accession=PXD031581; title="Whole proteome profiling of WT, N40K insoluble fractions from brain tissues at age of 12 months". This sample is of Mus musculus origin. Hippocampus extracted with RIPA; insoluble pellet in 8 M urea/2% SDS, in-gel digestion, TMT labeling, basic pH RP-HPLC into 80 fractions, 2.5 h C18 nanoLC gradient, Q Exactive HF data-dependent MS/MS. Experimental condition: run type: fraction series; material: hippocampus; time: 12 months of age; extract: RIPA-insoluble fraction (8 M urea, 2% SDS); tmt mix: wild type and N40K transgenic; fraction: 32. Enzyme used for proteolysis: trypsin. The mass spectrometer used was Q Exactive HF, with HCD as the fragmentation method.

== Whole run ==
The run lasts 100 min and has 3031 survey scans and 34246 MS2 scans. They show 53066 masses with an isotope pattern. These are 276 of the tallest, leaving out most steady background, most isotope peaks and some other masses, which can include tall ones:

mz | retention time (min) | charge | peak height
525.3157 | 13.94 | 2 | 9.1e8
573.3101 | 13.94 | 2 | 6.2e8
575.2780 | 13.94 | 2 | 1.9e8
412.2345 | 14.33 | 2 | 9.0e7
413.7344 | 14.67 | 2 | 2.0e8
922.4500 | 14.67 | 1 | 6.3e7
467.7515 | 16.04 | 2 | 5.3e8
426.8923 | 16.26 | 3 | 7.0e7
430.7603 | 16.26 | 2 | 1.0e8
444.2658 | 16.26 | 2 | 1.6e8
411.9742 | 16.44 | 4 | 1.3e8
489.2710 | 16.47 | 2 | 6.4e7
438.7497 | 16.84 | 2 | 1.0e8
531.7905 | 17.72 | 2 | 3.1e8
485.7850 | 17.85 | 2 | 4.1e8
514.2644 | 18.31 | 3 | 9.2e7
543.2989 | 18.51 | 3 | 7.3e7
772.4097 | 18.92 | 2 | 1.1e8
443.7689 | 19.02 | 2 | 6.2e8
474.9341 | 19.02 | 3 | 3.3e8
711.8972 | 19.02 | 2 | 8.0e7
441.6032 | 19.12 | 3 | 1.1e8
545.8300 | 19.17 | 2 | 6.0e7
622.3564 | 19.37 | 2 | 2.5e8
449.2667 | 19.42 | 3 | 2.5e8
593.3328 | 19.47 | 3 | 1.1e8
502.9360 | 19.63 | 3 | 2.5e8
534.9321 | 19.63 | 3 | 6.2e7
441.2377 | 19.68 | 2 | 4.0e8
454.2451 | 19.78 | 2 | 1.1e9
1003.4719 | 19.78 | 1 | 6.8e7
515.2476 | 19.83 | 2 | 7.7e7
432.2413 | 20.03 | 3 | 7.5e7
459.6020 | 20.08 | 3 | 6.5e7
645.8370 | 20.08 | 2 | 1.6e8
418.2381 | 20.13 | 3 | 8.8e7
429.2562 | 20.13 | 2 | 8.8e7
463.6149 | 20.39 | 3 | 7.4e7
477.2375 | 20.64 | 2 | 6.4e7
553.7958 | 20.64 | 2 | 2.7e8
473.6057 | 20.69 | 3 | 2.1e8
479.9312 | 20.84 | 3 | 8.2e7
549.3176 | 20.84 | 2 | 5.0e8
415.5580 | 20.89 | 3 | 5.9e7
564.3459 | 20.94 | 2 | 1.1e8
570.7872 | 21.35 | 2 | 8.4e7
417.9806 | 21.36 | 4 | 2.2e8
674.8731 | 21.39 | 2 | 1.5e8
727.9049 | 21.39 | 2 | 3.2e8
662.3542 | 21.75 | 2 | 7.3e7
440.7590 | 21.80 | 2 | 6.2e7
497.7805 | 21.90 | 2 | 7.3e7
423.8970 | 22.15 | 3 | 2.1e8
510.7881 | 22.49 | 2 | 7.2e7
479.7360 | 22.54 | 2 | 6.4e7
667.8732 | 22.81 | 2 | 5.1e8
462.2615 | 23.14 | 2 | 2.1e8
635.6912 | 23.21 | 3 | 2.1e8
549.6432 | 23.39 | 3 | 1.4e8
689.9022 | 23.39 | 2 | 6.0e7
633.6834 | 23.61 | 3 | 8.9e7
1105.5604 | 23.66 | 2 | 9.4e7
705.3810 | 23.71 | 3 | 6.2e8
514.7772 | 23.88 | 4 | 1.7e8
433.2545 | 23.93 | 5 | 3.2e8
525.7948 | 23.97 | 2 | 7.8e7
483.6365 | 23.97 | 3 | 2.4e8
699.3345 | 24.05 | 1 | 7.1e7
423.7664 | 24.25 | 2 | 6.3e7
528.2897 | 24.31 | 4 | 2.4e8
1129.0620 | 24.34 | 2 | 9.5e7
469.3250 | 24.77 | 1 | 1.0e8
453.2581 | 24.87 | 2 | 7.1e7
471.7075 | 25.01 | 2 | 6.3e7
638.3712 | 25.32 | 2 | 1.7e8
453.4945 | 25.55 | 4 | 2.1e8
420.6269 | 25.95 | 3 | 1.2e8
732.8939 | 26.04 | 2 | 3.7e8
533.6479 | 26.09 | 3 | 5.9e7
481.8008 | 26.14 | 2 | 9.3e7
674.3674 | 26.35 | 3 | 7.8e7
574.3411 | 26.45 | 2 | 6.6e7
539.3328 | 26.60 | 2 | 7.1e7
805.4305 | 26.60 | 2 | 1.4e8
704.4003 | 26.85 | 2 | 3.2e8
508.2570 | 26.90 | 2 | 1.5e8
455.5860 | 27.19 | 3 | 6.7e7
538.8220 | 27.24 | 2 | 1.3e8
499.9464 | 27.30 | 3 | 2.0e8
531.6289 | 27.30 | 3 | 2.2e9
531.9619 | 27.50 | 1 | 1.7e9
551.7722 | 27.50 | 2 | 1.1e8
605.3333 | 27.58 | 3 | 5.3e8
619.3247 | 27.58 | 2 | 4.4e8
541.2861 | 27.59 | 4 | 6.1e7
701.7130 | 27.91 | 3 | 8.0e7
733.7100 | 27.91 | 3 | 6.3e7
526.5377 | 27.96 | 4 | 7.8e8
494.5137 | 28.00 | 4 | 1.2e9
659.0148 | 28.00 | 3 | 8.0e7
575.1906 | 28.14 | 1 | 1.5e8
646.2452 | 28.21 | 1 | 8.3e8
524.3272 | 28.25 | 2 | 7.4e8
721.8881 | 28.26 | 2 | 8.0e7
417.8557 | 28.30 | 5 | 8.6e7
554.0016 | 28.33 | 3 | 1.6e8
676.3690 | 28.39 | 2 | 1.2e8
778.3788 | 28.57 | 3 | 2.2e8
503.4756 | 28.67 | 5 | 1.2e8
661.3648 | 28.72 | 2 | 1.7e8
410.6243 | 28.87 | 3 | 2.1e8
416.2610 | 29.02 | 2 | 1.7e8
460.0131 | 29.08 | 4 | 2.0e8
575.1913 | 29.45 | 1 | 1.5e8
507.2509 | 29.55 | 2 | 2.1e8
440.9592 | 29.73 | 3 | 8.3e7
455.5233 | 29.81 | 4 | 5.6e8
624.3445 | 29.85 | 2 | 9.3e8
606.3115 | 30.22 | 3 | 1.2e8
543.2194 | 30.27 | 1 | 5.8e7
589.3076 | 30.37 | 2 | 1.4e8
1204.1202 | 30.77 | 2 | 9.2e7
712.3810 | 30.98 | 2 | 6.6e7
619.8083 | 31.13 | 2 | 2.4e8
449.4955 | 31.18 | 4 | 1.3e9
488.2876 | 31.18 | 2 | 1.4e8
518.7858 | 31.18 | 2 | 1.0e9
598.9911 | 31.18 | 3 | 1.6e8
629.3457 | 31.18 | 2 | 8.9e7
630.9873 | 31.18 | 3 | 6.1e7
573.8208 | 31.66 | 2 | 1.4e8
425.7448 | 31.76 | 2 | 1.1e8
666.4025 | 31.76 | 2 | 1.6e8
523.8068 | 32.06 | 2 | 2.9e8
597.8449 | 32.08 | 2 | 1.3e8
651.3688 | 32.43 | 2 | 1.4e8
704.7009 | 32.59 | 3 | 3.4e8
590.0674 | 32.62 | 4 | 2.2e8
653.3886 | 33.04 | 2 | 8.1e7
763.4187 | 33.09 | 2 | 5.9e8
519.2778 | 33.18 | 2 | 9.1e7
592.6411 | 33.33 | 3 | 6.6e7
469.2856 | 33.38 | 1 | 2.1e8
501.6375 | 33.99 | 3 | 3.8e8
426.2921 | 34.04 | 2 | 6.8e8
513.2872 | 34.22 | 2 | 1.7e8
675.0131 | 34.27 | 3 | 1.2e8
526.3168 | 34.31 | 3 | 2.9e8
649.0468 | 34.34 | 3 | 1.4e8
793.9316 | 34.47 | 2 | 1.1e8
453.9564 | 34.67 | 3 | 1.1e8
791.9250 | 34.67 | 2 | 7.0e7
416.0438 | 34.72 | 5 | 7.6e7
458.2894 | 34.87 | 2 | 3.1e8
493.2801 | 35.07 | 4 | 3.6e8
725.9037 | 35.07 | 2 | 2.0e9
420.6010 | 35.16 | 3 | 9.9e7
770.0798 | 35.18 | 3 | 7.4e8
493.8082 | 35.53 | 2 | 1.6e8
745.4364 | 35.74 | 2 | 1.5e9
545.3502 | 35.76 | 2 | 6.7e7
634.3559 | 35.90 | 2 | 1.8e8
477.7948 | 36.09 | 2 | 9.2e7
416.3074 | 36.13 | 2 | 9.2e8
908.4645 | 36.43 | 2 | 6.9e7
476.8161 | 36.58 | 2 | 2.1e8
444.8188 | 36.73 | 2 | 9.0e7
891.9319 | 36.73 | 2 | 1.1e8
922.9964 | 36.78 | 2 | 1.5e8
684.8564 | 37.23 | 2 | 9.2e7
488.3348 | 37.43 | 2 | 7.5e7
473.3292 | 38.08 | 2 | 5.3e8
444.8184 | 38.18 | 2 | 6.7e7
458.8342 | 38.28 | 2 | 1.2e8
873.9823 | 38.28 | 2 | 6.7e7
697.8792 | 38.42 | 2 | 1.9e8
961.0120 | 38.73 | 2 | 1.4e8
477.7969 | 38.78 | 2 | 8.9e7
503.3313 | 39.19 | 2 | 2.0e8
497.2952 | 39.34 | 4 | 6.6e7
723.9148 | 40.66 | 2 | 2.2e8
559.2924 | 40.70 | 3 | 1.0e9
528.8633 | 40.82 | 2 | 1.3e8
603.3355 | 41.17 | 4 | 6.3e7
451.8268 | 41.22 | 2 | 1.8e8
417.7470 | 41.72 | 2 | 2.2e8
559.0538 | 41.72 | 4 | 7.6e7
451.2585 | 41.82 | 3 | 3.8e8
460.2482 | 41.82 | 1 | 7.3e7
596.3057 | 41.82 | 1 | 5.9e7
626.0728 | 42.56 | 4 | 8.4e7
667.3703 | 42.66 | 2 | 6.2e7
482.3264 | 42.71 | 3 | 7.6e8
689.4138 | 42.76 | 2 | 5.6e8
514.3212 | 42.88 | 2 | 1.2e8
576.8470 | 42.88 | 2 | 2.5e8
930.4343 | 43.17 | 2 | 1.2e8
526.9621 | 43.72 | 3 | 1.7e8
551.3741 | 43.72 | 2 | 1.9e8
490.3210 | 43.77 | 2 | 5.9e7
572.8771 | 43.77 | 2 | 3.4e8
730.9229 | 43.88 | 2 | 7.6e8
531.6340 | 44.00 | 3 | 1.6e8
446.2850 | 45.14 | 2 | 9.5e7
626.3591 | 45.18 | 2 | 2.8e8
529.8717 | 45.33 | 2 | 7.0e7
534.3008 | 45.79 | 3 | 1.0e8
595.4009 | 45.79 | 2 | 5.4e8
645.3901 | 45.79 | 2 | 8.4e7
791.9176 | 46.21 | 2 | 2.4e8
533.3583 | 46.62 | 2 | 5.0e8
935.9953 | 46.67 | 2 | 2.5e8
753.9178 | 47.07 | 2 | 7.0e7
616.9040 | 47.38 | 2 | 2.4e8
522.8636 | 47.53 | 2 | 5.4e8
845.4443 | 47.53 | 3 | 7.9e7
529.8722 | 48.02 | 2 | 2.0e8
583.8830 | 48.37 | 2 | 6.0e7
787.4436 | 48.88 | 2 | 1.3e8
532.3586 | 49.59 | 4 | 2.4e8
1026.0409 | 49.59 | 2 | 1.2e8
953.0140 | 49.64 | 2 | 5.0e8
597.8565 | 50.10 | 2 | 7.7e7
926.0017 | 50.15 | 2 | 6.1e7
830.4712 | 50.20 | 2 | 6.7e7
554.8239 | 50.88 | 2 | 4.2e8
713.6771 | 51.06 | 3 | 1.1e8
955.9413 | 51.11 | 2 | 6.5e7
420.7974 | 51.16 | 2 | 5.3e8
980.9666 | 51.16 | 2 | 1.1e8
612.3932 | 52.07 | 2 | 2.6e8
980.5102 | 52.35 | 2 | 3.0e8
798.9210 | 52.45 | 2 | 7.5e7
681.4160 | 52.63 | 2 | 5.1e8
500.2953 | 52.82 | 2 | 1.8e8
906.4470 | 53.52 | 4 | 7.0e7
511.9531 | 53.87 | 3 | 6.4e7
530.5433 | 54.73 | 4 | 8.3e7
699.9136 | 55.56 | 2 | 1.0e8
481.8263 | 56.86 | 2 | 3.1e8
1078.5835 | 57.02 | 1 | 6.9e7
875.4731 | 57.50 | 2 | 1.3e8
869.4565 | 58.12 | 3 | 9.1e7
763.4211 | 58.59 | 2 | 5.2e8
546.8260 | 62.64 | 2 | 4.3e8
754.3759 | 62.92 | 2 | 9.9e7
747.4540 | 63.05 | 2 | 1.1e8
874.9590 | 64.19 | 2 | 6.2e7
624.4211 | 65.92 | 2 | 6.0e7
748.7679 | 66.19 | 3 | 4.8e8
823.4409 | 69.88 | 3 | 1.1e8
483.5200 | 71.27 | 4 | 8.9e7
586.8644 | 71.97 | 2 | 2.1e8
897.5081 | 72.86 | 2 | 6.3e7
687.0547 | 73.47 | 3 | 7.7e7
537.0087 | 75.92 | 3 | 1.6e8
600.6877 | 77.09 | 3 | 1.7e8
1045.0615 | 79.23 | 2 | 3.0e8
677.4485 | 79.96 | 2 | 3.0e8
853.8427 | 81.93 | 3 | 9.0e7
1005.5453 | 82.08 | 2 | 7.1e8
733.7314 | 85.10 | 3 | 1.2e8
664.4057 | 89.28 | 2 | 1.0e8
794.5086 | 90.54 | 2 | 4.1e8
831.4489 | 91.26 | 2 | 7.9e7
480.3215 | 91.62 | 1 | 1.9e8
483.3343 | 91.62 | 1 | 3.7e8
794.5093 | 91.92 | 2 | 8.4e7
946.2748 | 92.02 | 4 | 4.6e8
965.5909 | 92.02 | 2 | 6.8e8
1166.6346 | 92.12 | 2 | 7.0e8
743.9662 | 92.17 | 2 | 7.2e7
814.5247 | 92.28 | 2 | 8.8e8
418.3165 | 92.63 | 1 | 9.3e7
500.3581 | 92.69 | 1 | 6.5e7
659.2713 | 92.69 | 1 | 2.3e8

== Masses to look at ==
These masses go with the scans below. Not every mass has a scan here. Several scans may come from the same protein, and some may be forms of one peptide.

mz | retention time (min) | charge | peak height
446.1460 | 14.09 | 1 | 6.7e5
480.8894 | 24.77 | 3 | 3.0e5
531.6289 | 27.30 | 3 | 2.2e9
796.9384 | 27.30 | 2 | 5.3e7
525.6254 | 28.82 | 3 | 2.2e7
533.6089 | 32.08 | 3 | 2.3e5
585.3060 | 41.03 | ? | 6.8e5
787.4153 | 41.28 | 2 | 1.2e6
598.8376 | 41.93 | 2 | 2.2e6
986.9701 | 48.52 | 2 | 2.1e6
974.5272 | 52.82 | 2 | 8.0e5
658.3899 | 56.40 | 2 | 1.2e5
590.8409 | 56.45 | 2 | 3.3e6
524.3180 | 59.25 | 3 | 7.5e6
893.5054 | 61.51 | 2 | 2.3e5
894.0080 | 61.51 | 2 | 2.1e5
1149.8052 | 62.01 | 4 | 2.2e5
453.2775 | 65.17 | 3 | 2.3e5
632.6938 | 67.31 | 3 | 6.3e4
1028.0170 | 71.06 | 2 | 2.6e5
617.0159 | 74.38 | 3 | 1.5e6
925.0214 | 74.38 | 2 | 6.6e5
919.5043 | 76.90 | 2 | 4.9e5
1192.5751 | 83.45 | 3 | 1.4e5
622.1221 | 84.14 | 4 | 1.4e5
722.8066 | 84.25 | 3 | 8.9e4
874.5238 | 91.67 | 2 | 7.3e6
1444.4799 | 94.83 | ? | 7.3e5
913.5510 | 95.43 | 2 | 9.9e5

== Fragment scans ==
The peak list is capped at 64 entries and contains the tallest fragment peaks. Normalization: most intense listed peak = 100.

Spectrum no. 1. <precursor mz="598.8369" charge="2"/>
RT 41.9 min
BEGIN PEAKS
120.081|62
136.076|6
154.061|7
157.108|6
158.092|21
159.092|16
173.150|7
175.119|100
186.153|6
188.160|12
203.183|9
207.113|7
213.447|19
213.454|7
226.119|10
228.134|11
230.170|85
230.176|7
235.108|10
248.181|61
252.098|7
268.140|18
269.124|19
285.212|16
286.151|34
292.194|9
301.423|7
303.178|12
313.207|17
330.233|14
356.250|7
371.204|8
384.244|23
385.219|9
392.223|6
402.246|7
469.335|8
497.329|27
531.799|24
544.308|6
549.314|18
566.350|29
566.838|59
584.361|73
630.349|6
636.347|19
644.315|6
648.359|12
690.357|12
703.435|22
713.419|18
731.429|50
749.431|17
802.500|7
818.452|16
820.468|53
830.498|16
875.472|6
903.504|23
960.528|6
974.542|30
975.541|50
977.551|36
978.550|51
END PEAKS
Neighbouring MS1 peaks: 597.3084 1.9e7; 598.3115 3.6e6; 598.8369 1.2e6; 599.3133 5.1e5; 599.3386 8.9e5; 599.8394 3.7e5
Peak identities: 175.119 [y1 +R], 303.178 [y2 +Q], 402.246 [y3 +V], 549.314 [y4 +F], 636.347 [y5 +S], 749.431 [y6 +L], 820.468 [y7 +A], 648.359 [b4], 157.108 [y1-H2O], 158.092 [y1-NH3], 286.151 [y2-NH3], 385.219 [y3-NH3], 384.244 [b2-CH4SO], 497.329 [b3-CH4SO], 584.361 [b4-CH4SO], 630.349 [b4-H2O], 731.429 [b5-CH4SO], 830.498 [b6-CH4SO], 566.838 [precursor-CH4SO++], 120.081 [imm F], 230.170 [cleaved tag]
Peptide call: [TMT6plex]-M[Oxidation]ALSFVQR (confident, 99%)
Source protein: COP9 signalosome complex subunit 1 (Gps1, Q99LD4)

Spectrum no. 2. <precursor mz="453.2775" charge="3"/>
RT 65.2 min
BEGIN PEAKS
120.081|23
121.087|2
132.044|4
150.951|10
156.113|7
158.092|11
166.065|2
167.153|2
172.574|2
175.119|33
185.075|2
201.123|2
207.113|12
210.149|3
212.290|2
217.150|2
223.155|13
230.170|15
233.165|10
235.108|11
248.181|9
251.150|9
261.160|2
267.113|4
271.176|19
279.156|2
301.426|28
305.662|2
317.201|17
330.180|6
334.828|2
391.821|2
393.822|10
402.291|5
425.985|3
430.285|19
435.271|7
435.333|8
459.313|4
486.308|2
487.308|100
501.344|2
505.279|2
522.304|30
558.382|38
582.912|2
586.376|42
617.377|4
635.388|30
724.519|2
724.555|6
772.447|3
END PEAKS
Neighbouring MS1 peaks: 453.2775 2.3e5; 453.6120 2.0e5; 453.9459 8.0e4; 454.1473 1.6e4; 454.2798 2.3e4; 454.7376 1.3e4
Peak identities: 175.119 [y1 +R], 435.271 [y3 +FI], 522.304 [y4 +S], 635.388 [y5 +L], 772.447 [y6 +H], 317.201 [b1 +[TMT6plex]-S], 430.285 [b2 +L], 487.308 [b3 +G], 586.376 [b4 +V], 158.092 [y1-NH3], 271.176 [y2-NH3], 505.279 [y4-NH3], 617.377 [y5-H2O], 402.291 [a2], 459.313 [a3], 558.382 [a4], 201.123 [internal LS], 207.113 [internal SF-CO], 223.155 [internal HL-CO], 233.165 [internal FI-CO], 235.108 [internal SF], 251.150 [internal HL], 261.160 [internal FI], 120.081 [imm F], 230.170 [cleaved tag]
Peptide call: [TMT6plex]-SLGVHLSFIR (confident, 99%)
Source protein: ADP-ribosylation factor GTPase-activating protein 2 (Arfgap2, Q99K28) (or a close relative)

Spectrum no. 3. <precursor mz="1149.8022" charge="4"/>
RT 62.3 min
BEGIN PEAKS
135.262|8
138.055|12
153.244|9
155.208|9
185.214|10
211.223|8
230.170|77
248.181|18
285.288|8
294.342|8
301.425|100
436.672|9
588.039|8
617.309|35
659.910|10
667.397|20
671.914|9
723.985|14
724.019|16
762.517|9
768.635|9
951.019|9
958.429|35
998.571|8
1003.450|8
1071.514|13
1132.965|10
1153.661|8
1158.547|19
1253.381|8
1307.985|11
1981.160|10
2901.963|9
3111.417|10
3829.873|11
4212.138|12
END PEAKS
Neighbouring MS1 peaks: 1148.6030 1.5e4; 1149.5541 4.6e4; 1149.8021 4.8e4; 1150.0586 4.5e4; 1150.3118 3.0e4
Peak identities: 667.397 [y4], 617.309 [b4], 958.429 [b7 +PED], 1071.514 [b8 +L], 1158.547 [b9 +S], 230.170 [cleaved tag]
Peptide call: [TMT6plex]-DSGQPEDLSHC[Carbamidomethyl]PMEEDSEK[TMT6plex]PAEAQAPSSSATSLFSGK[TMT6plex] at M+2 (possible, 55%)
Source protein: Double-stranded RNA-specific adenosine deaminase (Adar, Q99MU3), if the peptide is right

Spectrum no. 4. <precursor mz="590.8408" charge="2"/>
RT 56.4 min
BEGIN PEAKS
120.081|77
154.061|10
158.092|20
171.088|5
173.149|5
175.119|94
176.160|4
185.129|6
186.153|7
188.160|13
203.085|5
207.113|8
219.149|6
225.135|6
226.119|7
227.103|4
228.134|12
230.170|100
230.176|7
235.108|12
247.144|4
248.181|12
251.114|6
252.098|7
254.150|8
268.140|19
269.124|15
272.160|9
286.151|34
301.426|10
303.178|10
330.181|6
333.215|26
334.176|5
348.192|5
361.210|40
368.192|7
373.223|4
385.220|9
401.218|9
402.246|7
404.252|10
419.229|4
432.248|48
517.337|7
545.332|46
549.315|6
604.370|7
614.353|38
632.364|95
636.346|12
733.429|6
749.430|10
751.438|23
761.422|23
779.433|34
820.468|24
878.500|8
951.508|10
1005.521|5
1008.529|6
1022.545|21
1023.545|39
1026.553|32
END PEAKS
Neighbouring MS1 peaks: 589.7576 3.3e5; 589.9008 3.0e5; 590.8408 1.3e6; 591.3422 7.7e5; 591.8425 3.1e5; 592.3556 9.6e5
Relative to scan 1, the neutral mass is about 15.99 Da lighter. Shared peaks include scan 1's y1, y2, y3, y4, y5, y6 and y7. Moved by the same mass: scan 1's b4 to 632.364.
Peak identities: 175.119 [y1 +R], 303.178 [y2 +Q], 402.246 [y3 +V], 549.315 [y4 +F], 636.346 [y5 +S], 749.430 [y6 +L], 820.468 [y7 +A], 361.210 [b1 +[TMT6plex]-M], 432.248 [b2 +A], 545.332 [b3 +L], 632.364 [b4 +S], 779.433 [b5 +F], 878.500 [b6 +V], 158.092 [y1-NH3], 286.151 [y2-NH3], 385.220 [y3-NH3], 614.353 [b4-H2O], 761.422 [b5-H2O], 333.215 [a1], 404.252 [a2], 517.337 [a3], 604.370 [a4], 751.438 [a5], 185.129 [internal AL], 207.113 [internal SF-CO], 219.149 [internal FV-CO], 228.134 [internal VQ], 235.108 [internal SF], 247.144 [internal FV], 254.150 [internal ALS-H2O], 272.160 [internal ALS], 330.181 [internal LSF-H2O], 334.176 [internal SFV], 348.192 [internal LSF], 419.229 [internal ALSF], 120.081 [imm F], 230.170 [cleaved tag]
Peptide call: [TMT6plex]-MALSFVQR (confident, 99%)
Source protein: COP9 signalosome complex subunit 1 (Gps1, Q99LD4)

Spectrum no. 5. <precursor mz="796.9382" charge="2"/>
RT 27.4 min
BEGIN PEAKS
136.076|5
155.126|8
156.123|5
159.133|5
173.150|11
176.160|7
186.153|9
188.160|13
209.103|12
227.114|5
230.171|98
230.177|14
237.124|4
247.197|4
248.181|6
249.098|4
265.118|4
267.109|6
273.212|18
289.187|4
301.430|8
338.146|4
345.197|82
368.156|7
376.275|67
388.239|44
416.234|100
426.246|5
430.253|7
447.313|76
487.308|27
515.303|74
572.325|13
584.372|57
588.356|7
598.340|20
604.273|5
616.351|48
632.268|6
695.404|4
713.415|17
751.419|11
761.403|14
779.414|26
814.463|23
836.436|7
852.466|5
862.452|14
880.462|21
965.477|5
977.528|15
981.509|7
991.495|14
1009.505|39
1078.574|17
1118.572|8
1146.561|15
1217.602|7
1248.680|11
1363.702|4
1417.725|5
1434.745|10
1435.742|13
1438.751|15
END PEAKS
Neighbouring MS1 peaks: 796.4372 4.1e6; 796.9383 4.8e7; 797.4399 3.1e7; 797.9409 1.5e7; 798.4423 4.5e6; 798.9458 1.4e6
Peak identities: 376.275 [y1 +K[TMT6plex]], 447.313 [y2 +A], 584.372 [y3 +H], 713.415 [y4 +E], 814.463 [y5 +T], 977.528 [y6 +Y], 1078.574 [y7 +T], 1248.680 [y9 +AV], 345.197 [b1 +[TMT6plex]-D], 416.234 [b2 +A], 515.303 [b3 +V], 616.351 [b4 +T], 779.414 [b5 +Y], 880.462 [b6 +T], 1009.505 [b7 +E], 1146.561 [b8 +H], 1217.602 [b9 +A], 695.404 [y4-H2O], 598.340 [b4-H2O], 761.403 [b5-H2O], 862.452 [b6-H2O], 991.495 [b7-H2O], 388.239 [a2], 487.308 [a3], 588.356 [a4], 751.419 [a5], 852.466 [a6], 981.509 [a7], 1118.572 [a8], 209.103 [internal HA], 237.124 [internal TY-CO], 249.098 [internal EH-H2O], 265.118 [internal TY], 267.109 [internal EH], 338.146 [internal EHA], 368.156 [internal TEH], 136.076 [imm Y], 230.171 [cleaved tag]
Peptide call: [TMT6plex]-DAVTYTEHAK[TMT6plex] (confident, 99%)
Source protein: Histone H4 (H4c1, P62806)

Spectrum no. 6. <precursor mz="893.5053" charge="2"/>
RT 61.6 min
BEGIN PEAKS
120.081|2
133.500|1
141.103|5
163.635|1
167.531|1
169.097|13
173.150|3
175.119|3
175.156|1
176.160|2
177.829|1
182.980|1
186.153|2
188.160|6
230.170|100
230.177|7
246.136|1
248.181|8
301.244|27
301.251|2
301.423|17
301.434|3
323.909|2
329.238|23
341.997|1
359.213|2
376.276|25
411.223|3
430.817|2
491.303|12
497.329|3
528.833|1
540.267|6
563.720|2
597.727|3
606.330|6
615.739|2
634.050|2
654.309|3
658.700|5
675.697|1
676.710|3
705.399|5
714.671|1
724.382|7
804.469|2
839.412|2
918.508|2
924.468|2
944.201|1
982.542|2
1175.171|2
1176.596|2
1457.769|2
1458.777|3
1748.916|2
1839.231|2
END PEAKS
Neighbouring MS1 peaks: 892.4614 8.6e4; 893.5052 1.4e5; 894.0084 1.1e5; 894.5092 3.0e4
Peak identities: 376.276 [y1 +K[TMT6plex]], 491.303 [y2 +D], 606.330 [y3 +D], 705.399 [y4 +V], 804.469 [y5 +V], 918.508 [y6 +N], 1176.596 [y8 +EE], 1457.769 [y11 +PAI], 329.238 [b1 +[TMT6plex]-V], 497.329 [b3 +PA], 982.542 [b7], 301.244 [a1], 411.223 [internal PAIE], 540.267 [internal PAIEE], 654.309 [internal PAIEEN], 230.170 [cleaved tag], 1458.777 [y11 iso1]
Peptide call: [TMT6plex]-VPAIEENVVDDK[TMT6plex] (confident, 99%)
Source protein: CREB-regulated transcription coactivator 2 (Crtc2, Q3U182)

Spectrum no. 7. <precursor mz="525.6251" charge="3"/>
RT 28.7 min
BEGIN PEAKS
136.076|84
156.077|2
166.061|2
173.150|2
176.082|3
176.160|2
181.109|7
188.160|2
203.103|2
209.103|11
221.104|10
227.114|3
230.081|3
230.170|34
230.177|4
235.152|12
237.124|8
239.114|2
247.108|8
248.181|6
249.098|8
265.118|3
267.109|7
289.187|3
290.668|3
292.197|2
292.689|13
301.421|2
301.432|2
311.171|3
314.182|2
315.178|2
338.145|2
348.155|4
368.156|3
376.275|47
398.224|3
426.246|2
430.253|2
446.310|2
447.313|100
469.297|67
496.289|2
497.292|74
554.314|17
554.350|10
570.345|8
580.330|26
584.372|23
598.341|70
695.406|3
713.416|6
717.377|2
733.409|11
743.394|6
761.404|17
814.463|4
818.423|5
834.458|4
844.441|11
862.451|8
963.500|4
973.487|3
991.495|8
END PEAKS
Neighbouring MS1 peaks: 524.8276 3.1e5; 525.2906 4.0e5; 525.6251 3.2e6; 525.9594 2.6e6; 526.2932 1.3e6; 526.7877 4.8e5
Against scan 5, this peptide measures about 18.01 Da lighter. Shared peaks include scan 5's y1, y2, y3, y4 and y5. Moved by the same mass: that scan's b2 to 398.224, b3 to 497.292, b4 to 598.341, b5 to 761.404, b6 to 862.451.
Peak identities: 376.275 [y1 +K[TMT6plex]], 447.313 [y2 +A], 584.372 [y3 +H], 292.689 [y3++], 713.416 [y4 +E], 814.463 [y5 +T], 398.224 [b2 +[TMT6plex]-D[Dehydrated]A], 497.292 [b3 +V], 598.341 [b4 +T], 761.404 [b5 +Y], 862.451 [b6 +T], 991.495 [b7 +E], 695.406 [y4-H2O], 580.330 [b4-H2O], 743.394 [b5-H2O], 844.441 [b6-H2O], 973.487 [b7-H2O], 469.297 [a3], 570.345 [a4], 733.409 [a5], 834.458 [a6], 963.500 [a7], 181.109 [internal HA-CO], 209.103 [internal HA], 237.124 [internal TY-CO], 239.114 [internal EH-CO], 247.108 [internal TY-H2O], 249.098 [internal EH-H2O], 265.118 [internal TY], 267.109 [internal EH], 338.145 [internal EHA], 368.156 [internal TEH], 136.076 [imm Y], 230.170 [cleaved tag]
Peptide call: [TMT6plex]-D[Dehydrated]AVTYTEHAK[TMT6plex] (probable, 90%)
Source protein: Histone H4 (H4c1, P62806)

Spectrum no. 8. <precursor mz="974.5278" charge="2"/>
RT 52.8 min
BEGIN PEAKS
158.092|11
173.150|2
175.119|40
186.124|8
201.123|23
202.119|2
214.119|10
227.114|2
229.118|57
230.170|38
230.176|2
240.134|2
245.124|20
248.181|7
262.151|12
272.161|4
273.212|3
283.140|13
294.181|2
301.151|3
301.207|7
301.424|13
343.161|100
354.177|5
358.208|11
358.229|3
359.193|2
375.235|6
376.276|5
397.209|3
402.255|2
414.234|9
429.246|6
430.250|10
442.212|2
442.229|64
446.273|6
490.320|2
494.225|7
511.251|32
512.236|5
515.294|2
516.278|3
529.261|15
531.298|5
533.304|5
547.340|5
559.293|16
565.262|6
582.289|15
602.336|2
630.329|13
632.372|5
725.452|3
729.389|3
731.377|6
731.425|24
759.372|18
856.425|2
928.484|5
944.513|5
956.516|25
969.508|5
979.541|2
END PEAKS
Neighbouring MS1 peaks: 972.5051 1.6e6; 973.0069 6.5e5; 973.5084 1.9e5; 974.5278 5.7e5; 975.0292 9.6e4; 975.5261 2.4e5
Peak identities: 376.276 [y1 +K[TMT6plex]], 490.320 [y3 +GG], 547.340 [y4 +G], 731.425 [y6 +PS], 979.541 [y8 +TF], 301.207 [b1 +[TMT6plex]-A], 430.250 [b2 +E], 559.293 [b3 +E], 630.329 [b4 +A], 759.372 [b5 +E], 856.425 [b6 +P], 969.508 [b7 +I], 273.212 [a1], 402.255 [a2], 531.298 [a3], 602.336 [a4], 731.377 [a5], 230.170 [cleaved tag]
Peptide call: [TMT6plex]-AEEAEPITFPSGGGK[TMT6plex] (confident, 99%)
Source protein: Striatin-3 (Strn3, Q9ERG2)

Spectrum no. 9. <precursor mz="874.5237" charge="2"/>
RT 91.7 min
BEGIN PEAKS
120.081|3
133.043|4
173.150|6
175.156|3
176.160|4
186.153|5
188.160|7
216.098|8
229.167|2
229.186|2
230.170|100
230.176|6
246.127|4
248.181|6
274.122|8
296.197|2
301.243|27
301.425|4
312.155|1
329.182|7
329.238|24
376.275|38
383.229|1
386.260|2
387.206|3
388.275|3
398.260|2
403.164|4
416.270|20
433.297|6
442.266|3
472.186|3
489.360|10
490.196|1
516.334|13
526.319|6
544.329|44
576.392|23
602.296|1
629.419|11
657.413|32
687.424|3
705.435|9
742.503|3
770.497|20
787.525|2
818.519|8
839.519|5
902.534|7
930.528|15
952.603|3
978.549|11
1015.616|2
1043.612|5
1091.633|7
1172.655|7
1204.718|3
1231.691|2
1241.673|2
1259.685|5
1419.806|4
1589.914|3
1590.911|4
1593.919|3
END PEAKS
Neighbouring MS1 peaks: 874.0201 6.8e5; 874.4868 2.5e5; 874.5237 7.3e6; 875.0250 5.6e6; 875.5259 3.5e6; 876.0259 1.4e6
Peak identities: 376.275 [y1 +K[TMT6plex]], 489.360 [y2 +I], 576.392 [y3 +S], 705.435 [y4 +E], 818.519 [y5 +L], 978.549 [y6 +C[Carbamidomethyl]], 1091.633 [y7 +L], 1204.718 [y8 +L], 1419.806 [y10 +SQ], 329.238 [b1 +[TMT6plex]-V], 416.270 [b2 +S], 544.329 [b3 +Q], 657.413 [b4 +L], 770.497 [b5 +L], 930.528 [b6 +C[Carbamidomethyl]], 1043.612 [b7 +L], 1172.655 [b8 +E], 1259.685 [b9 +S], 687.424 [y4-H2O], 398.260 [b2-H2O], 526.319 [b3-H2O], 1241.673 [b9-H2O], 301.243 [a1], 388.275 [a2], 516.334 [a3], 629.419 [a4], 742.503 [a5], 902.534 [a6], 1015.616 [a7], 1231.691 [a9], 216.098 [internal SQ], 246.127 [internal LC[Carbamidomethyl]-CO], 274.122 [internal LC[Carbamidomethyl]], 329.182 [internal SQL], 387.206 [internal LLC[Carbamidomethyl]], 403.164 [internal C[Carbamidomethyl]LE], 442.266 [internal SQLL], 490.196 [internal C[Carbamidomethyl]LES], 133.043 [imm C(cam)], 230.170 [cleaved tag]
Peptide call: [TMT6plex]-VSQLLC[Carbamidomethyl]LESIK[TMT6plex] (confident, 99%)
Source protein: ADP-ribosylation factor-like protein 6 (Arl6, O88848)

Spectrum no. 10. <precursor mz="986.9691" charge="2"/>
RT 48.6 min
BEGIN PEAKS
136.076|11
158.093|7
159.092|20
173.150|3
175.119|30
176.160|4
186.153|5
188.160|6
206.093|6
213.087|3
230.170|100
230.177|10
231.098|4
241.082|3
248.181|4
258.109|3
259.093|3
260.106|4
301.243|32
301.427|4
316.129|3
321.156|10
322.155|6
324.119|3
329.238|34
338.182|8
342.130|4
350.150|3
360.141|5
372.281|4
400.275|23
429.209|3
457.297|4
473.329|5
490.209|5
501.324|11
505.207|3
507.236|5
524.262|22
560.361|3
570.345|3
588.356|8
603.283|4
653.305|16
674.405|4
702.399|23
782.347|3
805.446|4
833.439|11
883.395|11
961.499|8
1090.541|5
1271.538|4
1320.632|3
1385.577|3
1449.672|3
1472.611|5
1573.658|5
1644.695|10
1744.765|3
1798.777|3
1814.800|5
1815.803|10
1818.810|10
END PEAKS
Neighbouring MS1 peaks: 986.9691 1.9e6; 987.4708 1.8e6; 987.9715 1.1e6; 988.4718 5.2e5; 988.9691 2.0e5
Peak identities: 175.119 [y1 +R], 338.182 [y2 +Y], 524.262 [y3 +W], 653.305 [y4 +E], 782.347 [y5 +E], 883.395 [y6 +T], 1271.538 [y9 +MQE], 1385.577 [y10 +N], 1472.611 [y11 +S], 1573.658 [y12 +T], 1644.695 [y13 +A], 329.238 [b1 +[TMT6plex]-V], 400.275 [b2 +A], 501.324 [b3 +T], 588.356 [b4 +S], 702.399 [b5 +N], 833.439 [b6 +M], 961.499 [b7 +Q], 1090.541 [b8 +E], 1320.632 [b10 +TE], 1449.672 [b11 +E], 158.093 [y1-NH3], 321.156 [y2-NH3], 507.236 [y3-NH3], 570.345 [b4-H2O], 301.243 [a1], 372.281 [a2], 473.329 [a3], 560.361 [a4], 674.405 [a5], 805.446 [a6], 213.087 [internal ET-H2O], 231.098 [internal ET], 241.082 [internal EE-H2O], 258.109 [internal QE], 259.093 [internal EE], 260.106 [internal MQ], 316.129 [internal EW], 322.155 [internal WY-CO], 342.130 [internal ETE-H2O], 350.150 [internal WY], 360.141 [internal ETE], 136.076 [imm Y], 159.092 [imm W], 230.170 [cleaved tag]
Peptide call: [TMT6plex]-VATSNMQETEEWYR (confident, 99%)
Source protein: Glial fibrillary acidic protein (Gfap, P03995)

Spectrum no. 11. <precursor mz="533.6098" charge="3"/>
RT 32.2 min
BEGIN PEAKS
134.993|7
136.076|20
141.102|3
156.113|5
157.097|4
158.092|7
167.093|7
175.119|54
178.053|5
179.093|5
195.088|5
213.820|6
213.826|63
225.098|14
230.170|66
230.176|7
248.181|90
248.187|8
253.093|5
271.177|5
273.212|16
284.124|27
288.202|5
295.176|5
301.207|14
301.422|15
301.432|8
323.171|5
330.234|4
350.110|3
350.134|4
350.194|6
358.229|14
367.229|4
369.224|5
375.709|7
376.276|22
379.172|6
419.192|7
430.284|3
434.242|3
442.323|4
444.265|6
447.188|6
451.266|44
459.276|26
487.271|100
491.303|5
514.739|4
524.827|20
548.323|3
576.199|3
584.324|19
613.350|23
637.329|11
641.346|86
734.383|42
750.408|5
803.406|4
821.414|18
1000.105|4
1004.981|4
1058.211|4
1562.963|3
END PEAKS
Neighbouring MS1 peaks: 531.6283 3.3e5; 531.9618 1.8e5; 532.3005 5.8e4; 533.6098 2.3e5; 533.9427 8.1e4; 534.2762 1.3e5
Peak identities: 175.119 [y1 +R], 288.202 [y2 +L], 451.266 [y3 +Y], 637.329 [y5 +AD], 734.383 [y6 +P], 821.414 [y7 +S], 301.207 [b1 +[TMT6plex]-A], 358.229 [b2 +G], 487.271 [b3 +E], 584.324 [b4 +P], 641.346 [b5 +G], 158.092 [y1-NH3], 271.177 [y2-NH3], 434.242 [y3-NH3], 803.406 [y7-H2O], 273.212 [a1], 330.234 [a2], 459.276 [a3], 613.350 [a5], 167.093 [internal GH-CO], 195.088 [internal GH], 225.098 [internal HS], 284.124 [internal GEP], 350.134 [internal ADY], 379.172 [internal PGHS], 447.188 [internal PADY], 136.076 [imm Y], 230.170 [cleaved tag]
Peptide call: [TMT6plex]-AGEPGHSPADYLR (confident, 99%)
Source protein: Dual specificity tyrosine-phosphorylation-regulated kinase 1B (Dyrk1b, Q9Z188)

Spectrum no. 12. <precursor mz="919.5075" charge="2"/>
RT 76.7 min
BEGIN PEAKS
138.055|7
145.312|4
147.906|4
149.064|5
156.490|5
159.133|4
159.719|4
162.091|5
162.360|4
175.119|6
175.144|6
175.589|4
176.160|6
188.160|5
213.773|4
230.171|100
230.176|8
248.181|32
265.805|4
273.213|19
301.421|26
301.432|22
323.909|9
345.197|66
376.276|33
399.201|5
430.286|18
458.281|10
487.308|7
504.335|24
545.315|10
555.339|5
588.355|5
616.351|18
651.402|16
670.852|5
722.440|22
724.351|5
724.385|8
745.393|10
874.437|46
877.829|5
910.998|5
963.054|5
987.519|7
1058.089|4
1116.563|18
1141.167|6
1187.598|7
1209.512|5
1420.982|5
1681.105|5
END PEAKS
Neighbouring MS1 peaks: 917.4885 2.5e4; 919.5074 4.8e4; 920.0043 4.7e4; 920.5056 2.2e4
Peak identities: 376.276 [y1 +K[TMT6plex]], 504.335 [y2 +Q], 651.402 [y3 +F], 722.440 [y4 +A], 345.197 [b1 +[TMT6plex]-D], 458.281 [b2 +L], 545.315 [b3 +S], 616.351 [b4 +A], 745.393 [b5 +E], 874.437 [b6 +E], 987.519 [b7 +L], 1116.563 [b8 +E], 1187.598 [b9 +A], 487.308 [y2-NH3], 430.286 [a2], 588.355 [a4], 230.171 [cleaved tag]
Peptide call: [TMT6plex]-DLSAEELEAFQK[TMT6plex] (confident, 99%)
Source protein: Large ribosomal subunit protein uL11m (Mrpl11, Q9CQF0)

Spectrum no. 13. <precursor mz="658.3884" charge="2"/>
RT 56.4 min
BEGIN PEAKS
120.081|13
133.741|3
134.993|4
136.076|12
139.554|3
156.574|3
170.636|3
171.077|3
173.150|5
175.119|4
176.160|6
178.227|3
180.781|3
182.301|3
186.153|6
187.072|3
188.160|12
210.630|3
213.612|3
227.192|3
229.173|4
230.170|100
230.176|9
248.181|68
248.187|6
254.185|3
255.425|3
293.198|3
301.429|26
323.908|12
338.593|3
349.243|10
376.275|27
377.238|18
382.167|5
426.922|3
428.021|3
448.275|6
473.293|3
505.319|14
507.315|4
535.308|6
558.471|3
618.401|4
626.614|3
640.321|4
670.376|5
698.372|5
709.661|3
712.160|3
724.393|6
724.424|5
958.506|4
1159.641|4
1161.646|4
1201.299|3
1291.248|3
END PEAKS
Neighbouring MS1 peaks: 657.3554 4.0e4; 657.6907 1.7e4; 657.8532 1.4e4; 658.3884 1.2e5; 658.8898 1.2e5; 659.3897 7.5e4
Peak identities: 376.275 [y1 +K[TMT6plex]], 505.319 [y2 +E], 618.401 [y3 +I], 377.238 [b1 +[TMT6plex]-F], 448.275 [b2 +A], 535.308 [b3 +S], 698.372 [b4 +Y], 349.243 [a1], 507.315 [a3], 670.376 [a4], 120.081 [imm F], 136.076 [imm Y], 230.170 [cleaved tag]
Peptide call: [TMT6plex]-FASYIEK[TMT6plex] (confident, 98%)
Source protein: Glial fibrillary acidic protein (Gfap, P03995)

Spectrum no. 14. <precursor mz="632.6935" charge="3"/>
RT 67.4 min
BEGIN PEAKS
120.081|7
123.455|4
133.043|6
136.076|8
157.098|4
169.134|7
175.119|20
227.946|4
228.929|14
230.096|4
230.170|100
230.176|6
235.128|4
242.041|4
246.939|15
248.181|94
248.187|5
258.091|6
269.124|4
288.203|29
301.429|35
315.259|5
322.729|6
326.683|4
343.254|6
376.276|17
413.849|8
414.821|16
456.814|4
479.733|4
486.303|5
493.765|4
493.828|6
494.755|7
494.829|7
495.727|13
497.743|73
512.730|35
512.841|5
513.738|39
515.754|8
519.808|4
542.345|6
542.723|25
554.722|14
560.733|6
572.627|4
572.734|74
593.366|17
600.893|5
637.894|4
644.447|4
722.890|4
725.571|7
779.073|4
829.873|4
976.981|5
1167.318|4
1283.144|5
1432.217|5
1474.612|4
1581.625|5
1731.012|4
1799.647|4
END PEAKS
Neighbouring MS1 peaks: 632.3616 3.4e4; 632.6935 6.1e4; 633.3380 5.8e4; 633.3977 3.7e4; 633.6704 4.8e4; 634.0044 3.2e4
Peak identities: nothing assigned
Peptide call: none found

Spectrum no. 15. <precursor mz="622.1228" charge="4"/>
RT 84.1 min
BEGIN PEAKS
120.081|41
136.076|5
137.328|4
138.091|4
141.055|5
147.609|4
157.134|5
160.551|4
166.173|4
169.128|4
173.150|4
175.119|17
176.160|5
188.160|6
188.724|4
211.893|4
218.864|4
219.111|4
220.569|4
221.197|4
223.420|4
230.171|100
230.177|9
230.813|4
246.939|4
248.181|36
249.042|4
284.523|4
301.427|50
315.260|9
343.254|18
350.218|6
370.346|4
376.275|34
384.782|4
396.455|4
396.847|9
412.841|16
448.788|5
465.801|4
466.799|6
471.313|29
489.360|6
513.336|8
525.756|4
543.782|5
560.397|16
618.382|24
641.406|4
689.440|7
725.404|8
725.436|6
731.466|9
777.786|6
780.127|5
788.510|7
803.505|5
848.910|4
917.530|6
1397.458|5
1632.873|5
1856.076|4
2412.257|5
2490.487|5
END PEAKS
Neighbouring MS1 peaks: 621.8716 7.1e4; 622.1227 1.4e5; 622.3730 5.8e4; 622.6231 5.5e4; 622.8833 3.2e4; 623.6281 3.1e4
Peak identities: 376.275 [y1 +K[TMT6plex]], 489.360 [y2 +L], 560.397 [y3 +A], 689.440 [y4 +E], 788.510 [y5 +V], 343.254 [b1 +[TMT6plex]-L], 471.313 [b2 +Q], 618.382 [b3 +F], 731.466 [b4 +I], 917.530 [b6 +AD], 315.260 [a1], 120.081 [imm F], 230.171 [cleaved tag]
Peptide call: [TMT6plex]-LQFIADRC[Carbamidomethyl]PPLRVEALK[TMT6plex] at M+1 (confident, 99%)
Source protein: COP9 signalosome complex subunit 1 (Gps1, Q99LD4)

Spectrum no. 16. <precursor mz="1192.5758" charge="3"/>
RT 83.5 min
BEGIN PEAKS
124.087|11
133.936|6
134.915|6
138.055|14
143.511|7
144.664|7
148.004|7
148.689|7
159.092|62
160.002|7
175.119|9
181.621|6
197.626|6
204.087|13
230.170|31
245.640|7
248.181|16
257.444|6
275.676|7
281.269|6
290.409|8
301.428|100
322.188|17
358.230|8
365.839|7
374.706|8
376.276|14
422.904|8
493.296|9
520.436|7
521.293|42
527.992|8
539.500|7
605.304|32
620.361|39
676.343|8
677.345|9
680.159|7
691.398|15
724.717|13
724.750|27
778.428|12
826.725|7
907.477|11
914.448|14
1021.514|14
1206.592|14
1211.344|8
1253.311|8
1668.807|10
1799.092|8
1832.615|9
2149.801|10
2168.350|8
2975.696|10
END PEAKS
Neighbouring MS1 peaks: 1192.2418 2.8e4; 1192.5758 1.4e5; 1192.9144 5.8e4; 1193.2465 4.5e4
Peak identities: 175.119 [y1 +R], 322.188 [y2 +F], 605.304 [y5 +PGE], 676.343 [y6 +A], 914.448 [y8 +HT], 358.230 [b2 +[TMT6plex]-AG], 521.293 [b3 +Y], 620.361 [b4 +V], 691.398 [b5 +A], 778.428 [b6 +S], 907.477 [b7 +E], 1021.514 [b8 +N], 1206.592 [b10 +GQ], 493.296 [a3], 159.092 [imm W], 230.170 [cleaved tag], 677.345 [y6 iso1]
Peptide call: [TMT6plex]-AGYVASENGQWATDDIPDNLNSIHTAPGEFR at M+1 (possible, 60%); or [TMT6plex]-AGYVASENGQWATDDIPDN[Deamidated]LNSIHTAPGEFR (unlikely, 20%); or [TMT6plex]-AGYVASENGQWATDDIPDNLN[Deamidated]SIHTAPGEFR (unlikely, 10%)
The 1 Da shift has two readings: isotope or deamidation.
Source protein: Double-stranded RNA-specific adenosine deaminase (Adar, Q99MU3)

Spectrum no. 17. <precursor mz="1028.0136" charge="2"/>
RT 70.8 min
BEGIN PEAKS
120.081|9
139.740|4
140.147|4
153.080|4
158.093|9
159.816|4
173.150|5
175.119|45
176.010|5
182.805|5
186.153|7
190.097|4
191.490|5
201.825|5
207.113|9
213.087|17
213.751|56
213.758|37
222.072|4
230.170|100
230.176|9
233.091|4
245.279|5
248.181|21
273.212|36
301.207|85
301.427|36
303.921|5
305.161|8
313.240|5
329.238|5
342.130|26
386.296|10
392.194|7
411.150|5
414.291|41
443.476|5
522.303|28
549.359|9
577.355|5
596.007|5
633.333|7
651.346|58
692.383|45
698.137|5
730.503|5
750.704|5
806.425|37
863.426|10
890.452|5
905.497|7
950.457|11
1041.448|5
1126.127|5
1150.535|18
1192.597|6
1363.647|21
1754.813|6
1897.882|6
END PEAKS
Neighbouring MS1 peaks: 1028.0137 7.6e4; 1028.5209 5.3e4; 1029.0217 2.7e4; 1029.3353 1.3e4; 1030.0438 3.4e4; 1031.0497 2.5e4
Peak identities: 175.119 [y1 +R], 522.303 [y4 +LSF], 651.346 [y5 +E], 863.426 [y7 +PD], 950.457 [y8 +S], 1150.535 [y10 +AE], 1363.647 [y12 +NV], 1754.813 [y15 +LYD], 301.207 [b1 +[TMT6plex]-A], 414.291 [b2 +L], 577.355 [b3 +Y], 692.383 [b4 +D], 806.425 [b5 +N], 905.497 [b6 +V], 1192.597 [b9 +AES], 158.093 [y1-NH3], 305.161 [y2-NH3], 392.194 [y3-NH3], 633.333 [y5-H2O], 273.212 [a1], 386.296 [a2], 549.359 [a3], 213.087 [internal PD], 342.130 [internal PDE], 120.081 [imm F], 230.170 [cleaved tag]
Peptide call: [TMT6plex]-ALYDNVAESPDELSFR (confident, 99%)
Source protein: Breast cancer anti-estrogen resistance protein 1 (Bcar1, Q61140)

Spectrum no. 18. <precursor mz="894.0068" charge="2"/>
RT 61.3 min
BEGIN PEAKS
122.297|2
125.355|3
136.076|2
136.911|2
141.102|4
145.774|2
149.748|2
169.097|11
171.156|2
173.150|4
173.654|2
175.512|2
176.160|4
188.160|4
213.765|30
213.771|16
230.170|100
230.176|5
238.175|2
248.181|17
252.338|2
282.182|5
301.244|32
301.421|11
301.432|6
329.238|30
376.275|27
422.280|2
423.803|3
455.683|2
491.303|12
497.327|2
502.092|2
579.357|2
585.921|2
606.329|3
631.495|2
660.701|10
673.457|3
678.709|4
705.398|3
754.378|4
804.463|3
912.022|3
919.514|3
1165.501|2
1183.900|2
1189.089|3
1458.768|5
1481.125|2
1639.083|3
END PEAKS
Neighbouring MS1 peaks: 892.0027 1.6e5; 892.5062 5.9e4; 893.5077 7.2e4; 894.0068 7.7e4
Peak identities: 376.275 [y1 +K[TMT6plex]], 491.303 [y2 +D], 606.329 [y3 +D], 705.398 [y4 +V], 804.463 [y5 +V], 329.238 [b1 +[TMT6plex]-V], 497.327 [b3 +PA], 301.244 [a1], 282.182 [internal PAI], 230.170 [cleaved tag]
Peptide call: [TMT6plex]-VPAIEENVVDDK[TMT6plex] at M+1 (probable, 90%); or [TMT6plex]-VPAIEEN[Deamidated]VVDDK[TMT6plex] (unlikely, 5%)
The 1 Da shift has two readings: isotope or deamidation.
Source protein: CREB-regulated transcription coactivator 2 (Crtc2, Q3U182)

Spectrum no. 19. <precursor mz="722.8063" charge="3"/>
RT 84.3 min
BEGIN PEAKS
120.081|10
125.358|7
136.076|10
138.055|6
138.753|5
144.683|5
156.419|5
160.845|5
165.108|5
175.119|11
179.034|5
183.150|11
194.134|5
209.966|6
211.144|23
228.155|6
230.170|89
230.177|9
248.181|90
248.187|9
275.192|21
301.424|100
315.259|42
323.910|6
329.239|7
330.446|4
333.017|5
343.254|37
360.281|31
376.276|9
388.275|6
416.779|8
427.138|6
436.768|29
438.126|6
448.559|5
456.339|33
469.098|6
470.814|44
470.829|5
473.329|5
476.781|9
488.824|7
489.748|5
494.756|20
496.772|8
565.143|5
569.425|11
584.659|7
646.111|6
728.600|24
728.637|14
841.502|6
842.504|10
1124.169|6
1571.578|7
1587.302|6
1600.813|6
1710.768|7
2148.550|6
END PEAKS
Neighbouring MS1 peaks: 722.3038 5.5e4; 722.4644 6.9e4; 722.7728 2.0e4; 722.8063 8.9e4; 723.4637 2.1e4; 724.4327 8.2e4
Peak identities: nothing assigned
Peptide call: unknown

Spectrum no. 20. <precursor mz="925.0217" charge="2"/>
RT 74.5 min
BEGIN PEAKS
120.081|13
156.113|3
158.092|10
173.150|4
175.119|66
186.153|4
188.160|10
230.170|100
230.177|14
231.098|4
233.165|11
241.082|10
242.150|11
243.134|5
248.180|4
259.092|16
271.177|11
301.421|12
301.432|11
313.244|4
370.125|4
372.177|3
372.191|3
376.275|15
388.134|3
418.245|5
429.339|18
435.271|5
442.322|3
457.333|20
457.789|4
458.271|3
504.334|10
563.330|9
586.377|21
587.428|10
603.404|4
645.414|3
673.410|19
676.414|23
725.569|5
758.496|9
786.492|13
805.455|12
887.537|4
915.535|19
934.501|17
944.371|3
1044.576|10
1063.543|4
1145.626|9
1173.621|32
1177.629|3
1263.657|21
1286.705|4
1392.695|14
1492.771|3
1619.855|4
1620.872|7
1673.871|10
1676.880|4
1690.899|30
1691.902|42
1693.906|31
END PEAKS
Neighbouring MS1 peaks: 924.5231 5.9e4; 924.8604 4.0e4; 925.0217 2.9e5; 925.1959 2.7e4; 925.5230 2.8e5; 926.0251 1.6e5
Peak identities: 175.119 [y1 +R], 435.271 [y3 +FL], 563.330 [y4 +Q], 676.414 [y5 +I], 805.455 [y6 +E], 934.501 [y7 +E], 1063.543 [y8 +E], 1263.657 [y10 +SL], 1392.695 [y11 +E], 457.333 [b2 +K[TMT6plex]V], 586.377 [b3 +E], 673.410 [b4 +S], 786.492 [b5 +L], 915.535 [b6 +E], 458.271 [b6++], 1044.576 [b7 +E], 1173.621 [b8 +E], 1286.705 [b9 +I], 158.092 [y1-NH3], 271.177 [y2-NH3], 418.245 [y3-NH3], 429.339 [a2], 645.414 [a4], 758.496 [a5], 887.537 [a6], 1145.626 [a8], 231.098 [internal EE-CO], 241.082 [internal EE-H2O], 242.150 [internal IQ], 243.134 [internal LE], 259.092 [internal EE], 370.125 [internal EEE-H2O], 372.177 [internal LEE], 388.134 [internal EEE], 120.081 [imm F], 230.170 [cleaved tag]
Peptide call: K[TMT6plex]VESLEEEIQFLR (probable, 90%); or [TMT6plex]-KVESLEEEIQFLR (unlikely, 10%)
Localization is not certain.
Source protein: Glial fibrillary acidic protein (Gfap, P03995)

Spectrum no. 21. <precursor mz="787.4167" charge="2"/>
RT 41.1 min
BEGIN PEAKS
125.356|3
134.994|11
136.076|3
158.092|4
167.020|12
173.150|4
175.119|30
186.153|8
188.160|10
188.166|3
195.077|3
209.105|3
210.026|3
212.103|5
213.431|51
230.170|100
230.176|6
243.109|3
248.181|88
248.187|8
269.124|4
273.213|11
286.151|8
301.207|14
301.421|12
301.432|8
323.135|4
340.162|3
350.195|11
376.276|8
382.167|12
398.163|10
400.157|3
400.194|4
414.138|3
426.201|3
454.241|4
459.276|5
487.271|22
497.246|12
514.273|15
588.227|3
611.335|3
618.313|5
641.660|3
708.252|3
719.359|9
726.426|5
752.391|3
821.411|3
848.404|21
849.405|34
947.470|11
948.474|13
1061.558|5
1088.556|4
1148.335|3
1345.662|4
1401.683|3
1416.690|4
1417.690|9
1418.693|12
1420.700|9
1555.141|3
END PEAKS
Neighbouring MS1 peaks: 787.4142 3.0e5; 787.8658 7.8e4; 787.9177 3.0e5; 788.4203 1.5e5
Peak identities: 175.119 [y1 +R], 514.273 [y4 +PNQ], 726.426 [y6 +VL], 301.207 [b1 +[TMT6plex]-A], 487.271 [b3 +GE], 618.313 [b4 +M], 719.359 [b5 +T], 848.404 [b6 +E], 947.470 [b7 +V], 158.092 [y1-NH3], 286.151 [y2-NH3], 400.194 [y3-NH3], 497.246 [y4-NH3], 273.213 [a1], 459.276 [a3], 340.162 [internal PNQ], 230.170 [cleaved tag]
Peptide call: [TMT6plex]-AGEMTEVLPNQR (confident, 99%)
Source protein: SEC14-like protein 2 (Sec14l2, Q99J08)

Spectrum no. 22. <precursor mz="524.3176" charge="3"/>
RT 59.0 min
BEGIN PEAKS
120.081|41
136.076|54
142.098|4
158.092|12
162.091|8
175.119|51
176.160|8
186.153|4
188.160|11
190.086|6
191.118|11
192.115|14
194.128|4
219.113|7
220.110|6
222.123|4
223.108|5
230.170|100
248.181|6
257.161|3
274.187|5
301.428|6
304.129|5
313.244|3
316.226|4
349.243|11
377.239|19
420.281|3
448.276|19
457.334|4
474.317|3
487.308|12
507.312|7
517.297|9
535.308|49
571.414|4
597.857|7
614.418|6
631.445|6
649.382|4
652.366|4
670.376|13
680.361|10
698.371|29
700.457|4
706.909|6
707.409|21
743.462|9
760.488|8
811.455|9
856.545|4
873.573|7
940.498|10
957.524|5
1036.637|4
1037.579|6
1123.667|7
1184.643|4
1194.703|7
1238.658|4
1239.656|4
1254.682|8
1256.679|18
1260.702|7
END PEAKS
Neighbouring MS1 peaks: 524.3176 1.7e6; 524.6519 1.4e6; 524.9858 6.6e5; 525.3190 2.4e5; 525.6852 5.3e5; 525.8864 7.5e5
Compared with scan 13, the neutral mass is about 255.17 Da heavier. Shared peaks include scan 13's b1, b2, b3 and b4. Moved by the same mass: scan 13's y1 to 631.445 (y3 here), y2 to 760.488 (y4 here), y3 to 873.573 (y5 here).
Peak identities: 175.119 [y1 +R], 274.187 [y2 +V], 631.445 [y3 +K[TMT6plex]], 316.226 [y3++], 760.488 [y4 +E], 873.573 [y5 +I], 1036.637 [y6 +Y], 1123.667 [y7 +S], 1194.703 [y8 +A], 597.857 [y8++], 377.239 [b1 +[TMT6plex]-F], 448.276 [b2 +A], 535.308 [b3 +S], 698.371 [b4 +Y], 811.455 [b5 +I], 940.498 [b6 +E], 649.382 [b7++ +K[TMT6plex]], 158.092 [y1-NH3], 257.161 [y2-NH3], 614.418 [y3-NH3], 743.462 [y4-NH3], 856.545 [y5-NH3], 517.297 [b3-H2O], 680.361 [b4-H2O], 349.243 [a1], 420.281 [a2], 507.312 [a3], 670.376 [a4], 457.334 [internal K[TMT6plex]V], 487.308 [internal EK[TMT6plex]], 120.081 [imm F], 136.076 [imm Y], 230.170 [cleaved tag]
Peptide call: [TMT6plex]-FASYIEK[TMT6plex]VR (confident, 99%)
Source protein: Glial fibrillary acidic protein (Gfap, P03995)

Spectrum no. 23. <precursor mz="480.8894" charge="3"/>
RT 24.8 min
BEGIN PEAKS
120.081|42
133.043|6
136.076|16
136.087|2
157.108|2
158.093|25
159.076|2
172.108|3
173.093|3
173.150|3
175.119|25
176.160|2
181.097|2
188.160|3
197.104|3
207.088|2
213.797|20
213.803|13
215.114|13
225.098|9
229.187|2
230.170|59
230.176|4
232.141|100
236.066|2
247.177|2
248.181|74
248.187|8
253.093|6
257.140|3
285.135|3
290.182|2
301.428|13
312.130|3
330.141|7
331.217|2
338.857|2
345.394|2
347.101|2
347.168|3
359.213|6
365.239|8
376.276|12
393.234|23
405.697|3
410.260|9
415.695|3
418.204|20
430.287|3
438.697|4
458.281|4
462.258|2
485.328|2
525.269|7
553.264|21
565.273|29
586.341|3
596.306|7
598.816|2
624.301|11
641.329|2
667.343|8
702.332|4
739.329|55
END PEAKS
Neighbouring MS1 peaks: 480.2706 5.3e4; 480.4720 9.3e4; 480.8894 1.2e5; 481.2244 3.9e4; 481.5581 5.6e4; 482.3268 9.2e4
Peak identities: 175.119 [y1 +R], 232.141 [y2 +G], 347.168 [y3 +D], 418.204 [y4 +A], 565.273 [y5 +F], 702.332 [y6 +H], 393.234 [b1 +[TMT6plex]-Y], 553.264 [b2 +C[Carbamidomethyl]], 624.301 [b3 +A], 739.329 [b4 +D], 438.697 [b5++ +H], 157.108 [y1-H2O], 158.093 [y1-NH3], 215.114 [y2-NH3], 330.141 [y3-NH3], 365.239 [a1], 525.269 [a2], 596.306 [a3], 225.098 [internal DH-CO], 253.093 [internal DH], 257.140 [internal HF-CO], 285.135 [internal HF], 347.101 [internal C[Carbamidomethyl]AD], 120.081 [imm F], 133.043 [imm C(cam)], 136.076 [imm Y], 230.170 [cleaved tag]
Peptide call: [TMT6plex]-YC[Carbamidomethyl]ADHFADGR (confident, 99%)
Source protein: Neurogenic locus notch homolog protein 3 (Notch3, Q61982)

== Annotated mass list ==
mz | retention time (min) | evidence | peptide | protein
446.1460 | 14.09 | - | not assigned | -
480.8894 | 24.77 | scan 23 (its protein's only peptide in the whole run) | [TMT6plex]-YC[Carbamidomethyl]ADHFADGR | Notch3 (rests on one peptide)
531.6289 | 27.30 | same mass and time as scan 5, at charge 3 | [TMT6plex]-DAVTYTEHAK[TMT6plex] | H4c1
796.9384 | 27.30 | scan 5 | [TMT6plex]-DAVTYTEHAK[TMT6plex] | H4c1
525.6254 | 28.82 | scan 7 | [TMT6plex]-D[Dehydrated]AVTYTEHAK[TMT6plex] | H4c1
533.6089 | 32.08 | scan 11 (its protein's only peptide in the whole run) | [TMT6plex]-AGEPGHSPADYLR | Dyrk1b (rests on one peptide)
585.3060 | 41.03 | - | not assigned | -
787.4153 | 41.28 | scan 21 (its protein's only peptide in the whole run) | [TMT6plex]-AGEMTEVLPNQR | Sec14l2 (rests on one peptide)
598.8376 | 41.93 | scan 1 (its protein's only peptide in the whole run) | [TMT6plex]-M[Oxidation]ALSFVQR | Gps1 (rests on one peptide)
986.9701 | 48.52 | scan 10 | [TMT6plex]-VATSNMQETEEWYR | Gfap
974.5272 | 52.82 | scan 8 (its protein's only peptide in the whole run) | [TMT6plex]-AEEAEPITFPSGGGK[TMT6plex] | Strn3 (rests on one peptide)
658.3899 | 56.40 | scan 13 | [TMT6plex]-FASYIEK[TMT6plex] | Gfap
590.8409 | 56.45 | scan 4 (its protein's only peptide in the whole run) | [TMT6plex]-MALSFVQR | Gps1 (rests on one peptide)
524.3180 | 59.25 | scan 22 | [TMT6plex]-FASYIEK[TMT6plex]VR | Gfap
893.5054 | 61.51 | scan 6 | [TMT6plex]-VPAIEENVVDDK[TMT6plex] | Crtc2
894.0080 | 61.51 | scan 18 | [TMT6plex]-VPAIEENVVDDK[TMT6plex] at M+1 | Crtc2
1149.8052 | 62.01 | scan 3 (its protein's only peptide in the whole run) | [TMT6plex]-DSGQPEDLSHC[Carbamidomethyl]PMEEDSEK[TMT6plex]PAEAQAPSSSATSLFSGK[TMT6plex] at M+2 (uncertain) | Adar, if the peptide is right (rests on one peptide)
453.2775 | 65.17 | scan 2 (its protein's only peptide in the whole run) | [TMT6plex]-SLGVHLSFIR | Arfgap2 (or a close relative) (rests on one peptide)
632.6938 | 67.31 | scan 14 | not assigned | -
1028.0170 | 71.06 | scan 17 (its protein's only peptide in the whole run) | [TMT6plex]-ALYDNVAESPDELSFR | Bcar1 (rests on one peptide)
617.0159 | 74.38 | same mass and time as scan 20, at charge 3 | K[TMT6plex]VESLEEEIQFLR (site uncertain) | Gfap
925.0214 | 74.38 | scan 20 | K[TMT6plex]VESLEEEIQFLR (site uncertain) | Gfap
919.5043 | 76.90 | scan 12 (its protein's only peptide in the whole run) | [TMT6plex]-DLSAEELEAFQK[TMT6plex] | Mrpl11 (rests on one peptide)
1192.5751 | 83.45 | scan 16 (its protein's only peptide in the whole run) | [TMT6plex]-AGYVASENGQWATDDIPDNLNSIHTAPGEFR at M+1 (uncertain) | Adar (rests on one peptide)
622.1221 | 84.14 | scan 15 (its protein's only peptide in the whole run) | [TMT6plex]-LQFIADRC[Carbamidomethyl]PPLRVEALK[TMT6plex] at M+1 | Gps1 (rests on one peptide)
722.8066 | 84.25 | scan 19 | not assigned | -
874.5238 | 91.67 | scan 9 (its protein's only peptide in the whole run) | [TMT6plex]-VSQLLC[Carbamidomethyl]LESIK[TMT6plex] | Arl6 (rests on one peptide)
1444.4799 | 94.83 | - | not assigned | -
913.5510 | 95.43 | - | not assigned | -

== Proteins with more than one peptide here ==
- Scans 1, 4 and 15: 2 peptides of COP9 signalosome complex subunit 1 (Gps1, Q99LD4). These scans cover residues 44-68 of its 471 residues.
- Scans 10, 13, 20 and 22: 4 peptides of Glial fibrillary acidic protein (Gfap, P03995). These scans cover residues 77-85, 186-198 and 242-255 of its 430 residues.